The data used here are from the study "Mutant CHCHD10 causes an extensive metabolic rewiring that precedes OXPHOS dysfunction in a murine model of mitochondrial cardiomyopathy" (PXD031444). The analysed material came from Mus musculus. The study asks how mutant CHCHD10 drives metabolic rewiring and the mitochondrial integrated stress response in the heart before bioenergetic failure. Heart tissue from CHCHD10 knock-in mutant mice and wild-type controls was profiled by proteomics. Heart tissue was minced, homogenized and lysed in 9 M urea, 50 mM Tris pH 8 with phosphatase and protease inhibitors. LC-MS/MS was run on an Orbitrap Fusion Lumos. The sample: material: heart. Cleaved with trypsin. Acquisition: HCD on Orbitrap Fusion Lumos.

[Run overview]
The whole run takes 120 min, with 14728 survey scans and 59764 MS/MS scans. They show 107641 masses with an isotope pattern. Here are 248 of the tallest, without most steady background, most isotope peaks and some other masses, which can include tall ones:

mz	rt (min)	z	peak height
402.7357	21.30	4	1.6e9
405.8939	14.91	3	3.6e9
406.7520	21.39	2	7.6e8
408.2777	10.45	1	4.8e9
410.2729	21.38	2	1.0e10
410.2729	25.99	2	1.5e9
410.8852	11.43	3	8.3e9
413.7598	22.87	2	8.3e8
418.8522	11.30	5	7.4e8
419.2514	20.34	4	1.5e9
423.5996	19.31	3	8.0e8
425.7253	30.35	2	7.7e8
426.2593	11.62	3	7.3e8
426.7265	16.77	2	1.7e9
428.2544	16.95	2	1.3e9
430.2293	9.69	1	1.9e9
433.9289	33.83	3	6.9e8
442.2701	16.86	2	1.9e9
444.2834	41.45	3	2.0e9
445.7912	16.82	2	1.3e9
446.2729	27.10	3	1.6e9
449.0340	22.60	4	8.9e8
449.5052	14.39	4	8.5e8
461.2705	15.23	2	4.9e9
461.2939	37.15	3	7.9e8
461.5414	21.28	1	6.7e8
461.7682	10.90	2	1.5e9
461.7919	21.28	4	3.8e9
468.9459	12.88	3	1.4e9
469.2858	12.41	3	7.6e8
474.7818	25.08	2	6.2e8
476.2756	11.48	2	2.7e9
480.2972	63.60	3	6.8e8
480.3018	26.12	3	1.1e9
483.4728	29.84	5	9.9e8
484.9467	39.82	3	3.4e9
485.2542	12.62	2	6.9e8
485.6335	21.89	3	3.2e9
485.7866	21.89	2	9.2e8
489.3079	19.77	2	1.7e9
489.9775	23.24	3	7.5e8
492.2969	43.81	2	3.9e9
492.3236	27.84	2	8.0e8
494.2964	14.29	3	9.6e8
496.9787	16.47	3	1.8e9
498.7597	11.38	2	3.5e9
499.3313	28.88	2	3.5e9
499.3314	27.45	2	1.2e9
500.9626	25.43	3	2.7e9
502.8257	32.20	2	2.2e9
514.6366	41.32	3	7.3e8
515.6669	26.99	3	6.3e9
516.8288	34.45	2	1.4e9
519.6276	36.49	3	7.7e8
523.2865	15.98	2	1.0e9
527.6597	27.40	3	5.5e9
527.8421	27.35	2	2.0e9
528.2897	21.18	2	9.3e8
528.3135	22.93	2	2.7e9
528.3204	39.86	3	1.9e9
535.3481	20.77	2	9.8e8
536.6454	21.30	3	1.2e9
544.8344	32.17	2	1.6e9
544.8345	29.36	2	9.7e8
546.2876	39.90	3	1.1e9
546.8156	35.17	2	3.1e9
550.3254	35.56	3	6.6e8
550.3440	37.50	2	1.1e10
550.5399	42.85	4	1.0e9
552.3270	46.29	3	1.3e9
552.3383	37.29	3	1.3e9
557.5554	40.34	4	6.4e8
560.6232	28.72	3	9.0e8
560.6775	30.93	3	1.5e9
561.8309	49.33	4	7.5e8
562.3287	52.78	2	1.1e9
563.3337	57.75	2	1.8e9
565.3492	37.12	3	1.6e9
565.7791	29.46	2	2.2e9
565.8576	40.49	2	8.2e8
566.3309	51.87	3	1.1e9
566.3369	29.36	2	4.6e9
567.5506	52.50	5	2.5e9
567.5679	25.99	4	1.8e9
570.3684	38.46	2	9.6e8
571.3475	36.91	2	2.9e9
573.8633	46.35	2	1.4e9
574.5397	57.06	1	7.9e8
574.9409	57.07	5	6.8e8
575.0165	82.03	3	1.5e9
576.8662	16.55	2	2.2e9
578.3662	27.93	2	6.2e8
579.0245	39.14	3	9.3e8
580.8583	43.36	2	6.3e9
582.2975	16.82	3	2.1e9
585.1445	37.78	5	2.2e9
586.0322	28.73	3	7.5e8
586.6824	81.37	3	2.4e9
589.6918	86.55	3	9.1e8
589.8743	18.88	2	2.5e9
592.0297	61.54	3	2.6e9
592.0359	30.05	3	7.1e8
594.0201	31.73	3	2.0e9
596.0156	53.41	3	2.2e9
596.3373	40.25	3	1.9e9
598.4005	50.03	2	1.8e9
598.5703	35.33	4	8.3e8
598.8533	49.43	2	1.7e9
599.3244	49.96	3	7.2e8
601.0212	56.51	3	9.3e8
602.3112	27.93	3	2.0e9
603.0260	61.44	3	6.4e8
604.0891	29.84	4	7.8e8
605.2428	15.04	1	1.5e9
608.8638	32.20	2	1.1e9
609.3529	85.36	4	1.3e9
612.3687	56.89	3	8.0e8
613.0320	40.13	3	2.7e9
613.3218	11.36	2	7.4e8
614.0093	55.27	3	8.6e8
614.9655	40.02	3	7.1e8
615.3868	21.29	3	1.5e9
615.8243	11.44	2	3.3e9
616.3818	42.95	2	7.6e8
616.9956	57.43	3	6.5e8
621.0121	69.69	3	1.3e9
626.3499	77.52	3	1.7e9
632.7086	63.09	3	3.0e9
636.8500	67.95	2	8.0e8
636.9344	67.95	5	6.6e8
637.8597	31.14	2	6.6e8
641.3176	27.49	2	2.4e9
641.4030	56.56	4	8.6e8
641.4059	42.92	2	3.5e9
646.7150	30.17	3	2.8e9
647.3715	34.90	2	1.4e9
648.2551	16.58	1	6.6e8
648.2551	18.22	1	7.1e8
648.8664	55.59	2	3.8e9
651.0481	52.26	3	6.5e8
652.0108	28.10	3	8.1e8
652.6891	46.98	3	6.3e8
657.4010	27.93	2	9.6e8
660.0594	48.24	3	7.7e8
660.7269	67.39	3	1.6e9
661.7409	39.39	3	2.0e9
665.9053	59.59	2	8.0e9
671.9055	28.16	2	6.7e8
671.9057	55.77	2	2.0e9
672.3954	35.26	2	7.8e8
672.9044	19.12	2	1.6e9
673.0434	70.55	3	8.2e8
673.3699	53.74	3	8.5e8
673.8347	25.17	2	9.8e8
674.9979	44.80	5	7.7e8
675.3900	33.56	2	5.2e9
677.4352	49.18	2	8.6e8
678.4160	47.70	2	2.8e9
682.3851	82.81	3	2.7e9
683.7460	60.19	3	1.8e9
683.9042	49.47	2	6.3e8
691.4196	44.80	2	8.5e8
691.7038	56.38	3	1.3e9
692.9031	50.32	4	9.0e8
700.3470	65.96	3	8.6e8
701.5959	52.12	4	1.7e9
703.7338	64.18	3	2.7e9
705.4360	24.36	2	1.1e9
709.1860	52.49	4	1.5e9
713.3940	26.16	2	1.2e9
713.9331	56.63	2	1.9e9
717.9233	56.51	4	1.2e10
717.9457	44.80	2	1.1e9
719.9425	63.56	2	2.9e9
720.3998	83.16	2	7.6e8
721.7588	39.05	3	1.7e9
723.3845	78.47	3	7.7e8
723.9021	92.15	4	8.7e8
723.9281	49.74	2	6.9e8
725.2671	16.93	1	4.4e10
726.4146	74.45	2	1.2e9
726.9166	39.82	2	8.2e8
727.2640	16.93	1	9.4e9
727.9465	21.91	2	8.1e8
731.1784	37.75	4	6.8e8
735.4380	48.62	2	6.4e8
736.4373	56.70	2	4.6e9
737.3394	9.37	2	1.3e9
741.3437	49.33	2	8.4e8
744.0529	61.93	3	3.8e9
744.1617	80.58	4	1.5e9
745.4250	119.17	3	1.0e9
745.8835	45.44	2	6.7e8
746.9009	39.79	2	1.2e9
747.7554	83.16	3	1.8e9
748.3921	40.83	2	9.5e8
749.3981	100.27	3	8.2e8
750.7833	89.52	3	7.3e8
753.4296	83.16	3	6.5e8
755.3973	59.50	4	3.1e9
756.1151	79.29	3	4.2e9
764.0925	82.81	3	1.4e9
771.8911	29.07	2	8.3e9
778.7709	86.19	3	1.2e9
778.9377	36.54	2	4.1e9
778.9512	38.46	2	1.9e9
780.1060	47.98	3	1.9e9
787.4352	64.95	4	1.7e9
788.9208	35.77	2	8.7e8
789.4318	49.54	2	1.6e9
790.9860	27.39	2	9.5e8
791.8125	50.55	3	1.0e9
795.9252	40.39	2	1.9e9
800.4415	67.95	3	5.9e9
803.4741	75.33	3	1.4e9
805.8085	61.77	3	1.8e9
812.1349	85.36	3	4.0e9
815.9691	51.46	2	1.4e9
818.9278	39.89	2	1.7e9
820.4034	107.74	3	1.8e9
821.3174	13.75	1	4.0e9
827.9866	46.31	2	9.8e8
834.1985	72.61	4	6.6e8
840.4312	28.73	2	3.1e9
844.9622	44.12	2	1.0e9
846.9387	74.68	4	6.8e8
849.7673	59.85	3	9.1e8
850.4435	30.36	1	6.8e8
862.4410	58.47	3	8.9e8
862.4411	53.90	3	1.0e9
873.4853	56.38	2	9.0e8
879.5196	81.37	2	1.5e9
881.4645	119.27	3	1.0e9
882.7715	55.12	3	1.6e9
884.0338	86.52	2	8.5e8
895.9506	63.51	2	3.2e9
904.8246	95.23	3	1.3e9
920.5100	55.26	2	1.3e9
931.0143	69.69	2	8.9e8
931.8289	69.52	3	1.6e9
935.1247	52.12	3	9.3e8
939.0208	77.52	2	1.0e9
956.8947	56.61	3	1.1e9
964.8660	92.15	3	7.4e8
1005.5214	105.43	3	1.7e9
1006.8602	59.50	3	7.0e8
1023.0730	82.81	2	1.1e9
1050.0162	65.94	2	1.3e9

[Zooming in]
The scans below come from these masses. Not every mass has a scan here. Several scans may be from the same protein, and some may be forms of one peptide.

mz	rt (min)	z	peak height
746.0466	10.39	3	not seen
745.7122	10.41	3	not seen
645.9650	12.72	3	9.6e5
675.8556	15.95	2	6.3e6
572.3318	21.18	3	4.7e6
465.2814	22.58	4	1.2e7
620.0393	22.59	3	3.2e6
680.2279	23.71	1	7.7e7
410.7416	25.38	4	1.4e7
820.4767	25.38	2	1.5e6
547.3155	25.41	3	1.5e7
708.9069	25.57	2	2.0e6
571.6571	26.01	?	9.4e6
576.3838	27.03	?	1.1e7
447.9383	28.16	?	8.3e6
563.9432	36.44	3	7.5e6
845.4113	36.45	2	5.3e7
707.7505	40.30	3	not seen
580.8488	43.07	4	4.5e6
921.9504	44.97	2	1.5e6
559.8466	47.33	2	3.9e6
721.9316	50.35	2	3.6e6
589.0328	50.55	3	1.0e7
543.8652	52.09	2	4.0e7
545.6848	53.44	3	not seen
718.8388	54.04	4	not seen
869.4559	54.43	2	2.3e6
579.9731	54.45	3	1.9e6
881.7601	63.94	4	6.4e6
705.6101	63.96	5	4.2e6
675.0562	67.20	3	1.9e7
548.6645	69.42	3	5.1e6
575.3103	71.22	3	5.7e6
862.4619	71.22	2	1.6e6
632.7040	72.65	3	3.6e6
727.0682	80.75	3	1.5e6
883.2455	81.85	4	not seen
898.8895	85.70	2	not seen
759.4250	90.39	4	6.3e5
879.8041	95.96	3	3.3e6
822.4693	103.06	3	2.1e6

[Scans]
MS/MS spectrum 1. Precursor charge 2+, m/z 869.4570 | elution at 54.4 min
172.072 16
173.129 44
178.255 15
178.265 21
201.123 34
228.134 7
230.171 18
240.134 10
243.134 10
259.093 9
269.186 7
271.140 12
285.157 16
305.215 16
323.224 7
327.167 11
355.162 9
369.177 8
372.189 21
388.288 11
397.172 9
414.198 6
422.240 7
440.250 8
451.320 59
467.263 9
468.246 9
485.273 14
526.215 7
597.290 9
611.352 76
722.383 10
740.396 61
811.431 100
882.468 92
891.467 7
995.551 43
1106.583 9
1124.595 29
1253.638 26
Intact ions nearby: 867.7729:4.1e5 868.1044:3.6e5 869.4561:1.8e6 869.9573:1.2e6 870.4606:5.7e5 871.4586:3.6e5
Leading candidate: TVGNIEELAAEC(+57.02)K(+304.21), firm, 99%
Source protein: Dehydrogenase/reductase SDR family member 11 (Dhrs11, Q3U0B3)
Identified fragments:
ion	m/z
y4	811.431
y5	882.468
y2	611.352
y3	740.396
y1	451.320
a2	173.129
y6	995.551
b2	201.123
y7	1124.595
y8	1253.638
b4	372.189
whole tag	305.215
int GNI	285.157
int GN	172.072
b5	485.273
int VGN	271.140
int IE	243.134
y3-18	722.383
b3-18	240.134
b6-17	597.290
b5-17	468.246
int EE	259.093
y7-18	1106.583
b4-17	355.162
b5-18	467.263
int NI	228.134
int GNIE	414.198

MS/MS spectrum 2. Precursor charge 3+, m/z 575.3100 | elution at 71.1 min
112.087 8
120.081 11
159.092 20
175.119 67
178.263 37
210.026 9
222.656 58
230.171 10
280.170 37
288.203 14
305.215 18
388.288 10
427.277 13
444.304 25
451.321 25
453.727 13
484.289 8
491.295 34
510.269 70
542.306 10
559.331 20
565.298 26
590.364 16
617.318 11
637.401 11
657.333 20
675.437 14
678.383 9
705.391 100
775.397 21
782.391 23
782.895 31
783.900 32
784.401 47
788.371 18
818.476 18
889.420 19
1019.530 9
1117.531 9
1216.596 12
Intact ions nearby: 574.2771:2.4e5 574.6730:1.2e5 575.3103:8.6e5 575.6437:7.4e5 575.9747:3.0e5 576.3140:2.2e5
Leading candidate: (+304.21)-WVDLTMDDIRR, firm, 99%
Source protein: Phosphatidylinositol transfer protein alpha isoform (Pitpna, P53810)
Identified fragments:
ion	m/z
b3	705.391
y8^2+	510.269
y1	175.119
y3^2+	222.656
y4^2+	280.170
b1	491.295
y3	444.304
imm. W	159.092
y5-17	657.333
y4	559.331
y7-17	889.420
b4	818.476
y6-17	788.371
whole tag	305.215
b2	590.364
y7^2+	453.727
y3-17	427.277
y10-17	1216.596
y10^2+	617.318
y4-17	542.306
y9-17	1117.531
y8	1019.530
imm. R-17	112.087

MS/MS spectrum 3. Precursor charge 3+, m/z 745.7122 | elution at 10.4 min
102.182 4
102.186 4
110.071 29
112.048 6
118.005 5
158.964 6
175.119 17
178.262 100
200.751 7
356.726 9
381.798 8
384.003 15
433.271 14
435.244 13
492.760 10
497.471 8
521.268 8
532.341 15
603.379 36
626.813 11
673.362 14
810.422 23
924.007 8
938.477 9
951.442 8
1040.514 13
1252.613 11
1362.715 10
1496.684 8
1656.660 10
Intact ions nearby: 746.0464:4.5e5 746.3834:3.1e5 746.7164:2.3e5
Leading candidate: (+304.21)-QVAHEDGQQQHQEQLR, firm, 99%
Source protein: Golgi integral membrane protein 4 (Golim4, Q8BXA1)
Identified fragments:
ion	m/z
b3	603.379
imm. H	110.071
y6	810.422
y1	175.119
b2	532.341
b1	433.271
y5	673.362
b5^2+	435.244
b6^2+	492.760
y7	938.477
b7^2+	521.268

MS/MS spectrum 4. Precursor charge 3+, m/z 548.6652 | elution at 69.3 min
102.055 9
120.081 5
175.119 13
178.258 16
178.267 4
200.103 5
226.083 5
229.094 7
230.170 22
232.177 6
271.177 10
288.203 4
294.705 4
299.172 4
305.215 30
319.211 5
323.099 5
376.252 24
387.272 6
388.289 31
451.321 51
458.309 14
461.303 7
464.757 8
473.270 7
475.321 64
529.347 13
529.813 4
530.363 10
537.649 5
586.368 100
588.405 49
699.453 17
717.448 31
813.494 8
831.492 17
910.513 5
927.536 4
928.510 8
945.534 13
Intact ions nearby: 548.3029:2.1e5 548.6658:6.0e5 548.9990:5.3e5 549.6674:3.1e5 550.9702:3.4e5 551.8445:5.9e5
Leading candidate: (+304.21)-AVLENNLGAAVLR, firm, 99%
Source protein: Methionine adenosyltransferase 2 subunit beta (Mat2b, Q99LB6)
Identified fragments:
ion	m/z
y6	586.368
b2	475.321
b3	588.405
b4	717.448
whole tag	305.215
b1	376.252
b5	831.492
y7	699.453
y4	458.309
y1	175.119
y5	529.347
b6	945.534
y2-17	271.177
imm. E	102.055
y8	813.494
b6-17	928.510
int NN	229.094
y3	387.272
y9-17	910.513
int GAA	200.103
y2	288.203
y9	927.536
int GAAV	299.172

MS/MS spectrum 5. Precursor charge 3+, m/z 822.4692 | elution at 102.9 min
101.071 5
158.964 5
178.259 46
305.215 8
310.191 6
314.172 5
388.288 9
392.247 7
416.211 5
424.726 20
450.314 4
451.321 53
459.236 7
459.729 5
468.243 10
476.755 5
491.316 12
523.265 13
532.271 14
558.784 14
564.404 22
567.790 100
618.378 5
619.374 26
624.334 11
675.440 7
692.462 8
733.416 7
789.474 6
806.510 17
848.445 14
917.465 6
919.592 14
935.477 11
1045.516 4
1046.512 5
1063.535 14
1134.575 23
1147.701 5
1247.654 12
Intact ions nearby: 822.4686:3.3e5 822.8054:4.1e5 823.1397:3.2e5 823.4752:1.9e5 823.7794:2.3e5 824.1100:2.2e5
Leading candidate: (+304.21)-SVQNDSQALAEVLNQLK(+304.21), firm, 99%
Source protein: Desmoplakin (Dsp, E9Q557)
Identified fragments:
ion	m/z
y1	451.321
b3	619.374
b8	1134.575
y2	564.404
y4	806.510
y5	919.592
b7	1063.535
b5	848.445
b9	1247.654
b2	491.316
b6	935.477
y3	692.462
whole tag	305.215
b1	392.247
b4	733.416
y3-17	675.440
y4-17	789.474
b6-18	917.465
b7-17	1046.512
int LAE	314.172
imm. Q	101.071
y7	1147.701
b7-18	1045.516

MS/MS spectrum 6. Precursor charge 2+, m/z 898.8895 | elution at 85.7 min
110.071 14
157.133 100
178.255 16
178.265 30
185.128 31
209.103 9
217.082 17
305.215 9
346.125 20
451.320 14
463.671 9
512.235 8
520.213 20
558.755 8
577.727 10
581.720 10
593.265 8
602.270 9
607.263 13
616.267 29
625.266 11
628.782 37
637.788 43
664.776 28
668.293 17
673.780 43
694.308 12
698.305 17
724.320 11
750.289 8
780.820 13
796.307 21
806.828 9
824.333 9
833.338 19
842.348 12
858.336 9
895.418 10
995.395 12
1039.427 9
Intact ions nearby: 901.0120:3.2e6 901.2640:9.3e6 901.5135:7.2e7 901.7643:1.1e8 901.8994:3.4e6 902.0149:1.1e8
Leading candidate: unknown

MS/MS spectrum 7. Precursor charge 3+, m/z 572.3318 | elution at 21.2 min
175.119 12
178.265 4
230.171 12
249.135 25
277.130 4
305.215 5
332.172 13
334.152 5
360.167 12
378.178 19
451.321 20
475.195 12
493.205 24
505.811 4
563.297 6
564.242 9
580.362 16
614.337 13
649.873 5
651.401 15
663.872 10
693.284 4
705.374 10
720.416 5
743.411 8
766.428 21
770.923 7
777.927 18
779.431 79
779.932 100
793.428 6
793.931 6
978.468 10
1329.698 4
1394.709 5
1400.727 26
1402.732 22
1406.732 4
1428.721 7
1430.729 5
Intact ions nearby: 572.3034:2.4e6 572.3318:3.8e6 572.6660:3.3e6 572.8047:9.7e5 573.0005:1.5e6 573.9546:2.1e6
Leading candidate: (+304.21)-K(+304.21)SGEGC(+57.02)VITR, good, 90%
Source protein: Acid ceramidase (Asah1, Q9WV54)
Identified fragments:
ion	m/z
b6^2+	614.337
y1	175.119
y9	978.468
b7^2+	663.872
y6	705.374
whole tag	305.215
b8^2+	720.416
b4^2+	505.811

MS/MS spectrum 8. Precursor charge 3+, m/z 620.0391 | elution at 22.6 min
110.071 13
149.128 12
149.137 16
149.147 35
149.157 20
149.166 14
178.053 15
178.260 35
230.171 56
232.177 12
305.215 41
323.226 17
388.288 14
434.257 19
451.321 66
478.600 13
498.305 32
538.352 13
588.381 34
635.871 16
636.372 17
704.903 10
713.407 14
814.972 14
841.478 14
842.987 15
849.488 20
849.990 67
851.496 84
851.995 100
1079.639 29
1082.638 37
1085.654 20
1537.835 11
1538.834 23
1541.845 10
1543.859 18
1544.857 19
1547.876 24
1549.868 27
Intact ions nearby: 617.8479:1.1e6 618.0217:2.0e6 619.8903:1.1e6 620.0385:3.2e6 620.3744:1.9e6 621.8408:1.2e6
Leading candidate: (+304.21)-EK(+304.21)EFQHK(+304.21), good, 95%
Source protein: Leucine-rich repeat-containing protein 39 (Lrrc39, Q8BGI7)
Identified fragments:
ion	m/z
y1	451.321
whole tag	305.215
y2	588.381
b3^2+	498.305
b1	434.257
b5^2+ 13C	636.372
b5^2+	635.871
imm. H	110.071

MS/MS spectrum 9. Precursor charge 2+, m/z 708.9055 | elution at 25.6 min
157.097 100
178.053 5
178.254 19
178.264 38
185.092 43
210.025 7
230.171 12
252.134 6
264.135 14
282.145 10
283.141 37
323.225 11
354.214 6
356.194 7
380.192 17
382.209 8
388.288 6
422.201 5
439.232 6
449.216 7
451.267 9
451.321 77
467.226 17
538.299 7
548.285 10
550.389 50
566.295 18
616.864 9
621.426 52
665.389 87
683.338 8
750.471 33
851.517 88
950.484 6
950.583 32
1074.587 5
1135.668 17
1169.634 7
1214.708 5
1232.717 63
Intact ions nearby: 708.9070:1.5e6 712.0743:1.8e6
Leading candidate: SPPGQVTEAVK(+304.21), firm, 99%
Source protein: Aldo-keto reductase family 1 member B1 (Akr1b1, P45376)
Identified fragments:
ion	m/z
a2	157.097
y5	851.517
y10^2+	665.389
y1	451.321
y9	1232.717
y3	621.426
y2	550.389
b2	185.092
int PGQ	283.141
y4	750.471
y6	950.583
b6	566.295
b5	467.226
int PPGQ	380.192
y8	1135.668
b3-18	264.135
b6-18	548.285
b3	282.145
y9^2+	616.864
int PGQV	382.209
a6	538.299
b5-18	449.216
a5	439.232
int PPG	252.134
y9-18	1214.708

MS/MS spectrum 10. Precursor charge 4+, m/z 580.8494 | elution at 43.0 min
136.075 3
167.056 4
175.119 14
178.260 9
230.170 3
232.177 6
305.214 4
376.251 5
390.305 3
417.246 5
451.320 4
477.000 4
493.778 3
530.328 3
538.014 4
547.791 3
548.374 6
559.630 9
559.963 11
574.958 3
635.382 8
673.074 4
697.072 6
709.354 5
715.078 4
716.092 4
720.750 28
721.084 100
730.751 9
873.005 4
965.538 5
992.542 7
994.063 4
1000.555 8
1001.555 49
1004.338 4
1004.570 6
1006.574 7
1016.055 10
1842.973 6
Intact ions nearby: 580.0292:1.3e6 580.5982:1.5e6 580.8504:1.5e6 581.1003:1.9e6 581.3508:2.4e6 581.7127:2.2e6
Leading candidate: (+304.21)-AIK(+304.21)EK(+304.21)EYEIER, good, 90%
Source protein: Desmoplakin (Dsp, E9Q557)
Identified fragments:
ion	m/z
y1	175.119
b8^3+	635.382
b1	376.251
y5	709.354
y3	417.246
whole tag	305.214
b10^3+	716.092
b9^3+	673.074
b6^3+	538.014
imm. Y	136.075

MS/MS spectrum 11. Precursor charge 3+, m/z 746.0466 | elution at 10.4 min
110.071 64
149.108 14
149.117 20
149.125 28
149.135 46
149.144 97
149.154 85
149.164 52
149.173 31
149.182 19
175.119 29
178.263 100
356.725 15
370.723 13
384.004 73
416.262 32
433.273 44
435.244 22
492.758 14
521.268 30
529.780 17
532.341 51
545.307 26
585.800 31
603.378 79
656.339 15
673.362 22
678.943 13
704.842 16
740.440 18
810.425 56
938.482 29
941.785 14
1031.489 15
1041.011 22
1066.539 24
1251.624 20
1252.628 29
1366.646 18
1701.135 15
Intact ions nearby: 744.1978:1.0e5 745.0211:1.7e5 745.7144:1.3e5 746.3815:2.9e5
Leading candidate: (+304.21)-QVAHEDGQQQHQEQLR selected as M+1, firm, 99%
Source protein: Golgi integral membrane protein 4 (Golim4, Q8BXA1)
Identified fragments:
ion	m/z
b3	603.378
imm. H	110.071
y6	810.425
b2	532.341
b1	433.273
y3	416.262
b7^2+	521.268
y1	175.119
y10 13C	1252.628
y7	938.482
y4	545.307
y8	1066.539
y5	673.362
b5^2+	435.244
y10	1251.624
b4	740.440
y11	1366.646
b10-17^2+	704.842
y5-17	656.339
b6^2+	492.758
b4^2+	370.723

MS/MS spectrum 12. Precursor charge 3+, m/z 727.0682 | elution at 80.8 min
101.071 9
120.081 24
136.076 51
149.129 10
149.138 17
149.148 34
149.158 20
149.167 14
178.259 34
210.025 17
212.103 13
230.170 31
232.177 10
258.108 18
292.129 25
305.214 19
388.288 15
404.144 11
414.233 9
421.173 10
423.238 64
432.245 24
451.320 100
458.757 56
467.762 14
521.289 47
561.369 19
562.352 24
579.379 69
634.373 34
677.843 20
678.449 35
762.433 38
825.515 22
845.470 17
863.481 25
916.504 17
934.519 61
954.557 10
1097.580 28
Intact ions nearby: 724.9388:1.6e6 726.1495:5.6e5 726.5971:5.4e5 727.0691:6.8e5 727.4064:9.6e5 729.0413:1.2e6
Leading candidate: (+304.21)-TDLQTAYQEFVQK(+304.21), firm, 99%
Source protein: Mitochondrial tumor suppressor 1 (Mtus1, A0A0R4J1L9)
Identified fragments:
ion	m/z
y1	451.320
y2	579.379
b6	934.519
imm. Y	136.076
b2	521.289
b4	762.433
y3	678.449
b3	634.373
b7	1097.580
b5	863.481
int YQ	292.129
imm. F	120.081
y2-17	562.352
y4	825.515
whole tag	305.214
y2-18	561.369
int QE	258.108
b6-18	916.504
b5-18	845.470
y5	954.557
int YQE	421.173
imm. Q	101.071
int LQTA	414.233

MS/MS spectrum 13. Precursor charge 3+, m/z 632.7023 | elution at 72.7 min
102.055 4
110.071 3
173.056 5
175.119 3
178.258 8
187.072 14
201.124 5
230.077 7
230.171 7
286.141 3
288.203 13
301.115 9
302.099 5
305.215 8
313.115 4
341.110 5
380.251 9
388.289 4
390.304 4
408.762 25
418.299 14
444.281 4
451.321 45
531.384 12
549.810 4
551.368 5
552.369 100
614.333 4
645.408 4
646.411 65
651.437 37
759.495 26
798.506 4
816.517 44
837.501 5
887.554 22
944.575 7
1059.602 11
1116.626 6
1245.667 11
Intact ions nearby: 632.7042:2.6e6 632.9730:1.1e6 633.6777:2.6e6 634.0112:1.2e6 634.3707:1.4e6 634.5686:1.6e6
Leading candidate: (+304.21)-LLDLGAGDGEVTK(+304.21), firm, 99%
Source protein: Protein-L-histidine N-pros-methyltransferase (Mettl9, Q9EPL4)
Identified fragments:
ion	m/z
y2	552.369
b3	646.411
y1	451.321
b5	816.517
y3	651.437
b4	759.495
b6	887.554
int GE	187.072
b1	418.299
b2	531.384
b8	1059.602
b10	1245.667
int GAGD	301.115
whole tag	305.215
b7	944.575
int GDG	230.077
b9	1116.626
int DGE	302.099
int VT	201.124
int GD	173.056
y5	837.501
a1	390.304
b5-18	798.506
imm. E	102.055
int DLG	286.141

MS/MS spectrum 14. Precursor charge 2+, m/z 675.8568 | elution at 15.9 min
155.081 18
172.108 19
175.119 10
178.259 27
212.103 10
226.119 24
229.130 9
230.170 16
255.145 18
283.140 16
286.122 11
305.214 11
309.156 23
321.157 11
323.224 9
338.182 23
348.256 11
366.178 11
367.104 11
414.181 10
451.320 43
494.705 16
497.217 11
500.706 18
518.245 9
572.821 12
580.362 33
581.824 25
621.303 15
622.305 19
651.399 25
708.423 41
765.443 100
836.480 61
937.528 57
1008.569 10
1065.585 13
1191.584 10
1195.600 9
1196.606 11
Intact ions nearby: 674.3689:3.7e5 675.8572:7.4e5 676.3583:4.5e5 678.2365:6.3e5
Leading candidate: MGPGATAGGAEK(+304.21), firm, 99%
Source protein: Ras-related protein Rab-1A (Rab1a, P62821)
Identified fragments:
ion	m/z
y5	765.443
y6	836.480
y7	937.528
y1	451.320
y4	708.423
y2	580.362
y3	651.399
y10^2+	581.824
int PGA	226.119
int GP	155.081
int GPGA	283.140
y9	1065.585
y10-18^2+	572.821
b6-18	497.217
b3	286.122
whole tag	305.214
y8	1008.569
b5	414.181
int GPG	212.103

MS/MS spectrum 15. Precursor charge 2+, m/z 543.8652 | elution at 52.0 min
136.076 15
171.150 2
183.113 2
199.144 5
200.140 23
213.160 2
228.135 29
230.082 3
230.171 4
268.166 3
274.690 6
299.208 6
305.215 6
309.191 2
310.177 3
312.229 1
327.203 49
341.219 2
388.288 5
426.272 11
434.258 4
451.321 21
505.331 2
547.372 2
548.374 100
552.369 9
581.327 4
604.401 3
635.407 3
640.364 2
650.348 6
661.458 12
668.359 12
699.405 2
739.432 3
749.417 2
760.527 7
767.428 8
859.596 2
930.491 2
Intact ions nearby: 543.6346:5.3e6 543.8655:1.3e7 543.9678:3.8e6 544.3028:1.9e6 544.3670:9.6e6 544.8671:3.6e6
Leading candidate: NLVVIPK(+304.21), firm, 98%
Source protein: Aldo-keto reductase family 1 member B1 (Akr1b1, P45376)
Identified fragments:
ion	m/z
y2	548.374
b3	327.203
b2	228.135
a2	200.140
y1	451.321
y3	661.458
b4	426.272
y4	760.527
a3	299.208
whole tag	305.215
int VV	199.144
b3-17	310.177
int VV-28	171.150
int LV	213.160
b3-18	309.191
y5	859.596
int LVV	312.229

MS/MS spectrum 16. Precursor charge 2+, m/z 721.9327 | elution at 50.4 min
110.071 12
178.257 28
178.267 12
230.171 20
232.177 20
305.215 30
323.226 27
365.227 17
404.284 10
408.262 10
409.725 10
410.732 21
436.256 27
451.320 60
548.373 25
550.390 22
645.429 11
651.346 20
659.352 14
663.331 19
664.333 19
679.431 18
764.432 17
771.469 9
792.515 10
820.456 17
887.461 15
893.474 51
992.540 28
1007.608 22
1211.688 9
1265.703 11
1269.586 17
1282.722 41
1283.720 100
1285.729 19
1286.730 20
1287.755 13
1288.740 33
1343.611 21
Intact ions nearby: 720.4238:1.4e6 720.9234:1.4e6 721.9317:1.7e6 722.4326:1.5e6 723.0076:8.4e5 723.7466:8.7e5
Leading candidate: (+304.21)-MSQLEVK(+304.21), firm, 99%
Source protein: Desmoplakin (Dsp, E9Q557)
Identified fragments:
ion	m/z
y1	451.320
b5	893.474
whole tag	305.215
b6	992.540
b1	436.256
y2	550.390
y6	1007.608
b3	651.346
y3	679.431
b4	764.432
a1	408.262
y4	792.515

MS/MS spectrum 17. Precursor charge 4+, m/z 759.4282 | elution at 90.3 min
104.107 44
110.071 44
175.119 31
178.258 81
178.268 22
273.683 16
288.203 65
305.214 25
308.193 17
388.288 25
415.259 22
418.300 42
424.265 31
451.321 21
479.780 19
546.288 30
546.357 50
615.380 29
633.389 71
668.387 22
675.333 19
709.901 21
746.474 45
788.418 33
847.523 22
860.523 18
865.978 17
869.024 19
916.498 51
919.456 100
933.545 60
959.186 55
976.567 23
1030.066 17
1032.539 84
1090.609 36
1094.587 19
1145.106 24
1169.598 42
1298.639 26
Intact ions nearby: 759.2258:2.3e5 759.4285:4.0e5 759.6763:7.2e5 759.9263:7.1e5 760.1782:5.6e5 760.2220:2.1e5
Leading candidate: (+304.21)-LQSLTENLTK(+304.21)EHLMLEEELR, firm, 99%
Source protein: Desmoplakin (Dsp, E9Q557)
Identified fragments:
ion	m/z
y7	919.456
y8	1032.539
b3	633.389
y2	288.203
b11^2+	933.545
y12^2+	916.498
b2	546.357
b4	746.474
imm. H	110.071
b1	418.300
y9	1169.598
b7	1090.609
y6	788.418
y1	175.119
y4	546.288
b3-18	615.380
y10	1298.639
whole tag	305.214
y16^2+	1145.106
b6	976.567
b5	847.523
b12^3+	668.387
y15^2+	1094.587
b10^2+	869.024
y5	675.333
y14^2+	1030.066
y11^2+	865.978

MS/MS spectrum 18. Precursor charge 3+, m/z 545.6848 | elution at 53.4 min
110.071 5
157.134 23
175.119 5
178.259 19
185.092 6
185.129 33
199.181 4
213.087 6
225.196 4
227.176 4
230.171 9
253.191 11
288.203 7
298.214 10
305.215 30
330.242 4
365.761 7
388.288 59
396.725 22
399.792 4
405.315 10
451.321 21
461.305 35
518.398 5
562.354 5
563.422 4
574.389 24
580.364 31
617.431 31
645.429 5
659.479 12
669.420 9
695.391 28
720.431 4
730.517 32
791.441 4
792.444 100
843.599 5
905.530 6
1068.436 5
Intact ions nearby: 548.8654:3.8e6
Leading candidate: LAIK(+304.21)LPDEK(+304.21), firm, 99%
Source protein: ATP-dependent 6-phosphofructokinase, platelet type (Pfkp, Q9WUA3)
Identified fragments:
ion	m/z
y4	792.444
b2	185.129
b4	730.517
y2	580.364
int AIK(+304.21)	617.431
whole tag	305.215
y3	695.391
a2	157.134
y4^2+	396.725
y1	451.321
int IK(+304.21)L	659.479
b3	298.214
y6^2+	669.420
b4^2+	365.761
y5	905.530
int PD	213.087
int PD-28	185.092
b5	843.599
y2-18	562.354

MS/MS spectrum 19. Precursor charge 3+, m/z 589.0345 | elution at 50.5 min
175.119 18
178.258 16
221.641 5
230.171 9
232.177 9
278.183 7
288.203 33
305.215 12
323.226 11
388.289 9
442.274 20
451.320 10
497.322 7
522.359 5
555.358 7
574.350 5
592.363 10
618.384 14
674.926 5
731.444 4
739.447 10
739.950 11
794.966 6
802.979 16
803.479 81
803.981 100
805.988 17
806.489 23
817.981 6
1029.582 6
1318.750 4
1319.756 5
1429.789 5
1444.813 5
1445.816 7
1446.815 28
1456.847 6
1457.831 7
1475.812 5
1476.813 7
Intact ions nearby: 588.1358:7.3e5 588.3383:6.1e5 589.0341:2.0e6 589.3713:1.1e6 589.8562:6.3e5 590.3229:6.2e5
Leading candidate: (+304.21)-K(+304.21)QQLEIELR, firm, 99%
Source protein: Desmoplakin (Dsp, E9Q557)
Identified fragments:
ion	m/z
y2	288.203
y1	175.119
b5^2+	618.384
whole tag	305.215
b7^2+ 13C	739.950
b7^2+	739.447
b3^2+	497.322
b6^2+	674.926

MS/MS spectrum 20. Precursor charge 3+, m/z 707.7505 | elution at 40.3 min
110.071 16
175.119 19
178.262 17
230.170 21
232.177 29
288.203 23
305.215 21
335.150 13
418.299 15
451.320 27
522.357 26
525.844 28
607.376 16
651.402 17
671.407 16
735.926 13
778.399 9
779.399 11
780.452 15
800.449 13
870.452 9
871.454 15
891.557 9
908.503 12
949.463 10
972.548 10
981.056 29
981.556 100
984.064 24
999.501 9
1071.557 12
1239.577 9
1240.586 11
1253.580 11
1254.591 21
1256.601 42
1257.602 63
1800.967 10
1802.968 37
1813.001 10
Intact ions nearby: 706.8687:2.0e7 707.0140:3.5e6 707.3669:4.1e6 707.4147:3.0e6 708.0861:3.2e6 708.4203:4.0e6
Leading candidate: (+304.21)-LK(+304.21)AEYQEEAK(+304.21), firm, 99%
Source protein: Desmoplakin (Dsp, E9Q557)
Identified fragments:
ion	m/z
b4^2+	525.844
y1	451.320
y2	522.357
whole tag	305.215
y3	651.402
b6^2+	671.407
b5^2+	607.376
b1	418.299
b7^2+	735.926
b8^2+	800.449
y6	1071.557
y5	908.503

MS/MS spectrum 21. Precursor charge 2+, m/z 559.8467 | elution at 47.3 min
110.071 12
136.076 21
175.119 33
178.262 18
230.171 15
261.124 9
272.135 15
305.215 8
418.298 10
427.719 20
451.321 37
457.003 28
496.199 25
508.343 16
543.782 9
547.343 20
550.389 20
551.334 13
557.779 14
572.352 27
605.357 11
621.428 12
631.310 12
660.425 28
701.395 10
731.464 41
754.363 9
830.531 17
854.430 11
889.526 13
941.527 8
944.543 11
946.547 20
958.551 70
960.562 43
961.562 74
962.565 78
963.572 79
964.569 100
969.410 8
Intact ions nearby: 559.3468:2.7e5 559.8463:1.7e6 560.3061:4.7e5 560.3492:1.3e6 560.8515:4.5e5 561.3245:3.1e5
Leading candidate: (+304.21)-LELAVNR, firm, 99%
Source protein: Leucine-rich repeat-containing protein 39 (Lrrc39, Q8BGI7)
Identified fragments:
ion	m/z
b4	731.464
y1	175.119
b3	660.425
y5	572.352
b2	547.343
b5	830.531
y2-17	272.135
precursor-17^2+	551.334
y6	701.395
b1	418.298
whole tag	305.215

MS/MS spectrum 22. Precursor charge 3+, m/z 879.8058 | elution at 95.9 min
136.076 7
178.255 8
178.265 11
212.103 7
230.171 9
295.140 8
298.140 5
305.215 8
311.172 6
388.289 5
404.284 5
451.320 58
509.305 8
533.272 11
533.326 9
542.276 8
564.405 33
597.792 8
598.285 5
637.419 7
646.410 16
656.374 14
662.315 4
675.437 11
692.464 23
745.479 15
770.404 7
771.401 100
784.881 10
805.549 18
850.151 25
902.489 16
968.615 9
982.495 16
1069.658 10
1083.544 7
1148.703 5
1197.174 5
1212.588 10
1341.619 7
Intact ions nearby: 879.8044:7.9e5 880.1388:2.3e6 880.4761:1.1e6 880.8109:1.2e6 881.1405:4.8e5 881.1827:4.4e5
Leading candidate: (+304.21)-GFFDPNTEENLTYLQLK(+304.21), firm, 99%
Source protein: Desmoplakin (Dsp, E9Q557)
Identified fragments:
ion	m/z
b4	771.401
y1	451.320
y2	564.405
y3	692.464
y4	805.549
b6	982.495
b3	656.374
y3-17	675.437
y6	1069.658
b8	1212.588
y5	968.615
whole tag	305.215
b2	509.305
int PN	212.103
b7	1083.544
b9	1341.619
imm. Y	136.076

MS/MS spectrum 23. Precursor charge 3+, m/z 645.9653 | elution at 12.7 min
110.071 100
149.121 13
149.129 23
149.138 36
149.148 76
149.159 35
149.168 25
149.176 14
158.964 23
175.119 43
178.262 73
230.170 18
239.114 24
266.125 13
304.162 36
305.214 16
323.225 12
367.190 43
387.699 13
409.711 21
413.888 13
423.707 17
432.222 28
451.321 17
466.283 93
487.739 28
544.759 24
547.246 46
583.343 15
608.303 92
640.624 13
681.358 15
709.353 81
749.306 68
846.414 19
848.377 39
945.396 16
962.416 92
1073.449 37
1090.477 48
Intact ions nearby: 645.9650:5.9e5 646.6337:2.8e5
Leading candidate: (+304.21)-MGDTHQNVSDNEER, firm, 99%
Source protein: E3 ubiquitin-protein ligase TRIM21 (Trim21, Q3U7K7)
Identified fragments:
ion	m/z
imm. H	110.071
y8	962.416
b3	608.303
b4	709.353
y6	749.306
y9	1090.477
y4	547.246
y1	175.119
y7	848.377
y9-17	1073.449
y2	304.162
b6^2+	487.739
int TH	239.114
b7^2+	544.759
b5	846.414
b5^2+	423.707
whole tag	305.214
y8-17	945.396
a4	681.358
int HQ	266.125

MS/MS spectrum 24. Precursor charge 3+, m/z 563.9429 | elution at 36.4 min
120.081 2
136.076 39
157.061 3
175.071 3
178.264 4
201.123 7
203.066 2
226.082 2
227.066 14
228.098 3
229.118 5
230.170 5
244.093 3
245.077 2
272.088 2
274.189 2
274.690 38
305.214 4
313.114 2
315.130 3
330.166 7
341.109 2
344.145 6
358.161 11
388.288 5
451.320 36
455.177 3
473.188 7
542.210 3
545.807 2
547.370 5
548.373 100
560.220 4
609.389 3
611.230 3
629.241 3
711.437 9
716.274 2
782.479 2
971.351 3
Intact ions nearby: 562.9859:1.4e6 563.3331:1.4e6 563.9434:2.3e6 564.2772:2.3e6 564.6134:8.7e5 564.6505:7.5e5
Leading candidate: (+42.01)-SDLDSSSSSAYPK(+304.21), firm, 99%
Source protein: ATP-dependent 6-phosphofructokinase, platelet type (Pfkp, Q9WUA3)
Identified fragments:
ion	m/z
y2	548.373
imm. Y	136.076
y2^2+	274.690
y1	451.320
b2-18	227.066
b3	358.161
y3	711.437
b4	473.188
int DL-28	201.123
a3	330.166
int DLD	344.145
int DL	229.118
b5	560.220
whole tag	305.214
int SS-18	157.061
b4-18	455.177
b6-18	629.241
int SS	175.071
b5-18	542.210
y4	782.479
b7-18	716.274
int DS	203.066
b2	245.077

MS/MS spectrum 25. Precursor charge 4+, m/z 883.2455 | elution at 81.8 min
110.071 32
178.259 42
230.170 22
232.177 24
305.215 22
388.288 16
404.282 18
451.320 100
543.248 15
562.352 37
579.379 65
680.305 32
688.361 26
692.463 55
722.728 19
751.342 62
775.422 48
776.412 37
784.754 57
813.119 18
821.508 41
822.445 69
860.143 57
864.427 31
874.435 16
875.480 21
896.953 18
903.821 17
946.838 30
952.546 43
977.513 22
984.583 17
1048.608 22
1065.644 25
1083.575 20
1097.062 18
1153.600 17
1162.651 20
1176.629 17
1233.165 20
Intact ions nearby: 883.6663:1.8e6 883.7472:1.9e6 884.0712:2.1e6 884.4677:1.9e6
Leading candidate: (+304.21)-VIETNRENDK(+304.21)QETWLLMELQK(+304.21), firm, 99%
Source protein: Desmoplakin (Dsp, E9Q557)
Identified fragments:
ion	m/z
y1	451.320
b15^3+	822.445
y2	579.379
b14^3+	784.754
b16^3+	860.143
y3	692.463
y5	952.546
y4	821.508
y2-17	562.352
b18^3+	946.838
b9^2+	688.361
whole tag	305.215
y6-17	1048.608
b15^2+	1233.165
b13^2+	1083.575
b13^3+	722.728
b1	404.282
b14^2+	1176.629
b17^3+	903.821

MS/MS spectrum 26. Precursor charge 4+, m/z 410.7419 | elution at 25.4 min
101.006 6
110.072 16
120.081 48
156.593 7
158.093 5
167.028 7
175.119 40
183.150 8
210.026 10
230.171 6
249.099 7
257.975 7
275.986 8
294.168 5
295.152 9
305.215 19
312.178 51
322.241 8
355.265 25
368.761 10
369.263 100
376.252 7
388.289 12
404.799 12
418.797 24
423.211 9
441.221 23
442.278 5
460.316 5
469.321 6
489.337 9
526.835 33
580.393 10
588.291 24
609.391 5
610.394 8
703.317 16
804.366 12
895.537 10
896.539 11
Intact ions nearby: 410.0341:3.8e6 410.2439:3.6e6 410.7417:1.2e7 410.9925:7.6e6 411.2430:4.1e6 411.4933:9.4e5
Leading candidate: (+304.21)-K(+304.21)VTDFEHR, firm, 99%
Source protein: ATP-dependent 6-phosphofructokinase, platelet type (Pfkp, Q9WUA3)
Identified fragments:
ion	m/z
b1^2+	369.263
y2	312.178
imm. F	120.081
y1	175.119
b4^2+	526.835
y4	588.291
b2^2+	418.797
y3	441.221
whole tag	305.215
imm. H	110.072
y5	703.317
y6	804.366
y2-17	295.152
y3-18	423.211
y2^2+	156.593
b3^2+	469.321
y2-18	294.168
b3-18^2+	460.316
y1-17	158.093

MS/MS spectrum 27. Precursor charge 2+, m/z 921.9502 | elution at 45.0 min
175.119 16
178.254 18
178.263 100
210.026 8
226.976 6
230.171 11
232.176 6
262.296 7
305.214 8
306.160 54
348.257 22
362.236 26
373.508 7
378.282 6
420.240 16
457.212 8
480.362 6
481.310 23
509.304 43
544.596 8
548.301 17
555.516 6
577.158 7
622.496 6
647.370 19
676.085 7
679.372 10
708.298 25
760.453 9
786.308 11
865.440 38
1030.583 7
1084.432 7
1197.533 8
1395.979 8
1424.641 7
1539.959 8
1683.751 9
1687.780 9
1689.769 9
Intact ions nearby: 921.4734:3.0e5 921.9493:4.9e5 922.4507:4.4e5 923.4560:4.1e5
Leading candidate: (+304.21)-DQVIYPDSAEDMR, firm, 99%
Source protein: ATP-binding cassette sub-family D member 1 (Abcd1, P48410)
Identified fragments:
ion	m/z
y2	306.160
y6	708.298
b3	647.370
b2	548.301
y1	175.119
b1	420.240
b4	760.453
whole tag	305.214

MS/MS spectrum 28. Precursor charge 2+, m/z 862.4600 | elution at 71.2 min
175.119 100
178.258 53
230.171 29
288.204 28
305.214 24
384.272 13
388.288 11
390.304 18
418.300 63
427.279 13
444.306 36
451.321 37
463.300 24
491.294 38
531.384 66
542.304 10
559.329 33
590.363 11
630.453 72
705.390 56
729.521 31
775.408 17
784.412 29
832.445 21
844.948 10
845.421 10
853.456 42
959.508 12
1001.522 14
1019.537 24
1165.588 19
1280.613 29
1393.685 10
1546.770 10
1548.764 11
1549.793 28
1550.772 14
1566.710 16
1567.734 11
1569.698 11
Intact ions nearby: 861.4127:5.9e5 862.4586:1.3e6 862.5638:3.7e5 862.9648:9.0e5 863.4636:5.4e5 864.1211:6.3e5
The same neutral mass as scan 2, at another charge and at about the same time. Recurring here: scan 2's b1, b2, b3, y1, y3, y4 and y8.
Leading candidate: (+304.21)-WVDLTMDDIRR, firm, 99%
Source protein: Phosphatidylinositol transfer protein alpha isoform (Pitpna, P53810)
Identified fragments:
ion	m/z
y1	175.119
b3	705.390
precursor-18^2+	853.456
b1	491.294
y3	444.306
y4	559.329
b8	1280.613
b10	1549.793
whole tag	305.214
a1	463.300
y8	1019.537
b7	1165.588
b10^2+	775.408
y8-18	1001.522
y3-17	427.279
b2	590.363
b9	1393.685
y4-17	542.304

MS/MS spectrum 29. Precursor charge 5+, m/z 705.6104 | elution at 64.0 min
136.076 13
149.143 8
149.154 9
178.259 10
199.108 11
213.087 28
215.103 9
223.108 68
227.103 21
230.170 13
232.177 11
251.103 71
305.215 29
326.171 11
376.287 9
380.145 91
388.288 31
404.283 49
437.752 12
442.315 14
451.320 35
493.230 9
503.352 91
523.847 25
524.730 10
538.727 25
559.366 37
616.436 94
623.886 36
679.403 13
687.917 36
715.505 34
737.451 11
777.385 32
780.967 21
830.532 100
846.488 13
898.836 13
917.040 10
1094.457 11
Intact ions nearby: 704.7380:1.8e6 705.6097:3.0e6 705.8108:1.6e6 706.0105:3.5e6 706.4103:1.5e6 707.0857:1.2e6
Leading candidate: (+304.21)-VVIVDPETNK(+304.21)EMSVQEAYK(+304.21)K(+304.21), firm, 99%
Source protein: Desmoplakin (Dsp, E9Q557)
Identified fragments:
ion	m/z
b5	830.532
b3	616.436
b2	503.352
b1	404.283
y4^2+	559.366
y5^2+	623.886
y6^2+	687.917
y1	451.320
b4	715.505
whole tag	305.215
int DP	213.087
y3^2+	523.847
int PE	227.103
y8^2+	780.967
y2^2+	442.315
y15^3+	898.836
imm. Y	136.076
y9^2+	846.488
y6-17^2+	679.403
y7^2+	737.451
int PE-28	199.108
b11^2+	917.040
a1	376.287
int VD	215.103

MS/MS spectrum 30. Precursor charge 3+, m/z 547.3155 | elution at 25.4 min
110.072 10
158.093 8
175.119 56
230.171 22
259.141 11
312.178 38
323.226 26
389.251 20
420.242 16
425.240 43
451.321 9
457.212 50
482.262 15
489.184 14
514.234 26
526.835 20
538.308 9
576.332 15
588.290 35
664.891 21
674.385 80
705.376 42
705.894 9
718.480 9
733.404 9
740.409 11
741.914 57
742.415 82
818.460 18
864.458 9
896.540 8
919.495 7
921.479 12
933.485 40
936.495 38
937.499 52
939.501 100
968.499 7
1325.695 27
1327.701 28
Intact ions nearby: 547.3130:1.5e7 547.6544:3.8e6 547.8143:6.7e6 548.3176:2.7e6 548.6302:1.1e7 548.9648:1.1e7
The same neutral mass as scan 26, in a different charge state and at about the same time. The peaks in common include that scan's b4^2+, y1, y2 and y4.
Leading candidate: (+304.21)-K(+304.21)VTDFEHR, good, 90%
Source protein: ATP-dependent 6-phosphofructokinase, platelet type (Pfkp, Q9WUA3)
Identified fragments:
ion	m/z
y1	175.119
y2	312.178
y4	588.290
b6^2+	664.891
b4^2+	526.835
imm. H	110.072
y1-17	158.093

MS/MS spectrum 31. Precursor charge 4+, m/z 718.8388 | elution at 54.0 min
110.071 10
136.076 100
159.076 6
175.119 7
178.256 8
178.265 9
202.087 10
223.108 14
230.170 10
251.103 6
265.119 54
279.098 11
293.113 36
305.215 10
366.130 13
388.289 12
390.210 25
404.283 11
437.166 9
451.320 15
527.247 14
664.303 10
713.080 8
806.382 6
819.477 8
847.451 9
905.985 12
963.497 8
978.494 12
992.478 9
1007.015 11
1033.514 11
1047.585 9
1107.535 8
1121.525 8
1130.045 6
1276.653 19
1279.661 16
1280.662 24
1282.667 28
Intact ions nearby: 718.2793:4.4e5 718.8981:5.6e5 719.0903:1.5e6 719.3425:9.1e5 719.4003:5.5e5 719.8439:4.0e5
Leading candidate: YEASYDMSDSGK(+304.21)LESLQHHEEL, good, 90%
Source protein: ATP-dependent 6-phosphofructokinase, platelet type (Pfkp, Q9WUA3)
Identified fragments:
ion	m/z
imm. Y	136.076
a2	265.119
b2	293.113
y4	527.247
int SY-28	223.108
int SYD	366.130
y13^2+	905.985
y15^2+	1007.015
int YD	279.098
y5	664.303
whole tag	305.215
imm. H	110.071
int ASYD	437.166
y8	992.478
y14^2+	963.497
y9	1121.525
y17^2+	1130.045
int SY	251.103
int AS	159.076

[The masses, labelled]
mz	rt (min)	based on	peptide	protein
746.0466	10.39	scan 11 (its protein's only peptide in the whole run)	(+304.21)-QVAHEDGQQQHQEQLR selected as M+1	Golim4 (rests on one peptide)
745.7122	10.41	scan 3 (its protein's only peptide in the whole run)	(+304.21)-QVAHEDGQQQHQEQLR	Golim4 (rests on one peptide)
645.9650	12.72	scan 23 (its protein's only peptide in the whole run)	(+304.21)-MGDTHQNVSDNEER	Trim21 (rests on one peptide)
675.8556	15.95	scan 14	MGPGATAGGAEK(+304.21)	Rab1a
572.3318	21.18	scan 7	(+304.21)-K(+304.21)SGEGC(+57.02)VITR	Asah1
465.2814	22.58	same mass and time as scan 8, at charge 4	(+304.21)-EK(+304.21)EFQHK(+304.21)	Lrrc39
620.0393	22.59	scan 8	(+304.21)-EK(+304.21)EFQHK(+304.21)	Lrrc39
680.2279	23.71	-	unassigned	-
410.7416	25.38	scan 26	(+304.21)-K(+304.21)VTDFEHR	Pfkp
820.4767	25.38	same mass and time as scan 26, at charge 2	(+304.21)-K(+304.21)VTDFEHR	Pfkp
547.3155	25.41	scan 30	(+304.21)-K(+304.21)VTDFEHR	Pfkp
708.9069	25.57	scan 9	SPPGQVTEAVK(+304.21)	Akr1b1
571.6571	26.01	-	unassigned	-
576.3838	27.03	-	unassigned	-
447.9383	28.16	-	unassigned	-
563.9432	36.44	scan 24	(+42.01)-SDLDSSSSSAYPK(+304.21)	Pfkp
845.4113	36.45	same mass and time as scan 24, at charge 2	(+42.01)-SDLDSSSSSAYPK(+304.21)	Pfkp
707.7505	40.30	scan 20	(+304.21)-LK(+304.21)AEYQEEAK(+304.21)	Dsp
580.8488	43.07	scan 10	(+304.21)-AIK(+304.21)EK(+304.21)EYEIER	Dsp
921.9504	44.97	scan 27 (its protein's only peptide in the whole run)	(+304.21)-DQVIYPDSAEDMR	Abcd1 (rests on one peptide)
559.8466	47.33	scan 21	(+304.21)-LELAVNR	Lrrc39
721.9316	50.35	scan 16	(+304.21)-MSQLEVK(+304.21)	Dsp
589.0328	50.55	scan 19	(+304.21)-K(+304.21)QQLEIELR	Dsp
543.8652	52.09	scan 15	NLVVIPK(+304.21)	Akr1b1
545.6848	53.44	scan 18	LAIK(+304.21)LPDEK(+304.21)	Pfkp
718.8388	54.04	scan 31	YEASYDMSDSGK(+304.21)LESLQHHEEL	Pfkp
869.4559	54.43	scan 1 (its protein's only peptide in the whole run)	TVGNIEELAAEC(+57.02)K(+304.21)	Dhrs11 (rests on one peptide)
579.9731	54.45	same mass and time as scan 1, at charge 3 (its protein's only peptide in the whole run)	TVGNIEELAAEC(+57.02)K(+304.21)	Dhrs11 (rests on one peptide)
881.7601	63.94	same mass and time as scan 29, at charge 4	(+304.21)-VVIVDPETNK(+304.21)EMSVQEAYK(+304.21)K(+304.21)	Dsp
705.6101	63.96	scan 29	(+304.21)-VVIVDPETNK(+304.21)EMSVQEAYK(+304.21)K(+304.21)	Dsp
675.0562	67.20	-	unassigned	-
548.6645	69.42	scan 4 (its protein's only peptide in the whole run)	(+304.21)-AVLENNLGAAVLR	Mat2b (rests on one peptide)
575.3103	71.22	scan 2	(+304.21)-WVDLTMDDIRR	Pitpna
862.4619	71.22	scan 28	(+304.21)-WVDLTMDDIRR	Pitpna
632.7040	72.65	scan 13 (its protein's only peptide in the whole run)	(+304.21)-LLDLGAGDGEVTK(+304.21)	Mettl9 (rests on one peptide)
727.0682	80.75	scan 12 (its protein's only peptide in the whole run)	(+304.21)-TDLQTAYQEFVQK(+304.21)	Mtus1 (rests on one peptide)
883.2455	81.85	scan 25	(+304.21)-VIETNRENDK(+304.21)QETWLLMELQK(+304.21)	Dsp
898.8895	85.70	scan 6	unassigned	-
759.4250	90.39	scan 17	(+304.21)-LQSLTENLTK(+304.21)EHLMLEEELR	Dsp
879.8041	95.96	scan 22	(+304.21)-GFFDPNTEENLTYLQLK(+304.21)	Dsp
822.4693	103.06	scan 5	(+304.21)-SVQNDSQALAEVLNQLK(+304.21)	Dsp

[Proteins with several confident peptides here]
- Scans 5, 10, 16, 17, 19, 20, 22, 25 and 29: 9 peptides of Desmoplakin (Dsp, E9Q557). These scans cover residues 328-334, 666-686, 723-739, 1175-1185, 1342-1351, 1456-1464, 1718-1737, 2426-2442 and 2478-2497 of its 2883 residues.
- Scans 8 and 21: 2 peptides of Leucine-rich repeat-containing protein 39 (Lrrc39, Q8BGI7). These scans cover residues 32-38 and 157-163 of its 337 residues.
- Scans 9 and 15: 2 peptides of Aldo-keto reductase family 1 member B1 (Akr1b1, P45376). These scans cover residues 23-33 and 257-263 of its 316 residues.
- Scans 18, 24, 26, 30 and 31: 4 peptides of ATP-dependent 6-phosphofructokinase, platelet type (Pfkp, Q9WUA3). These scans cover residues 2-14, 396-404, 736-743 and 763-784 of its 784 residues.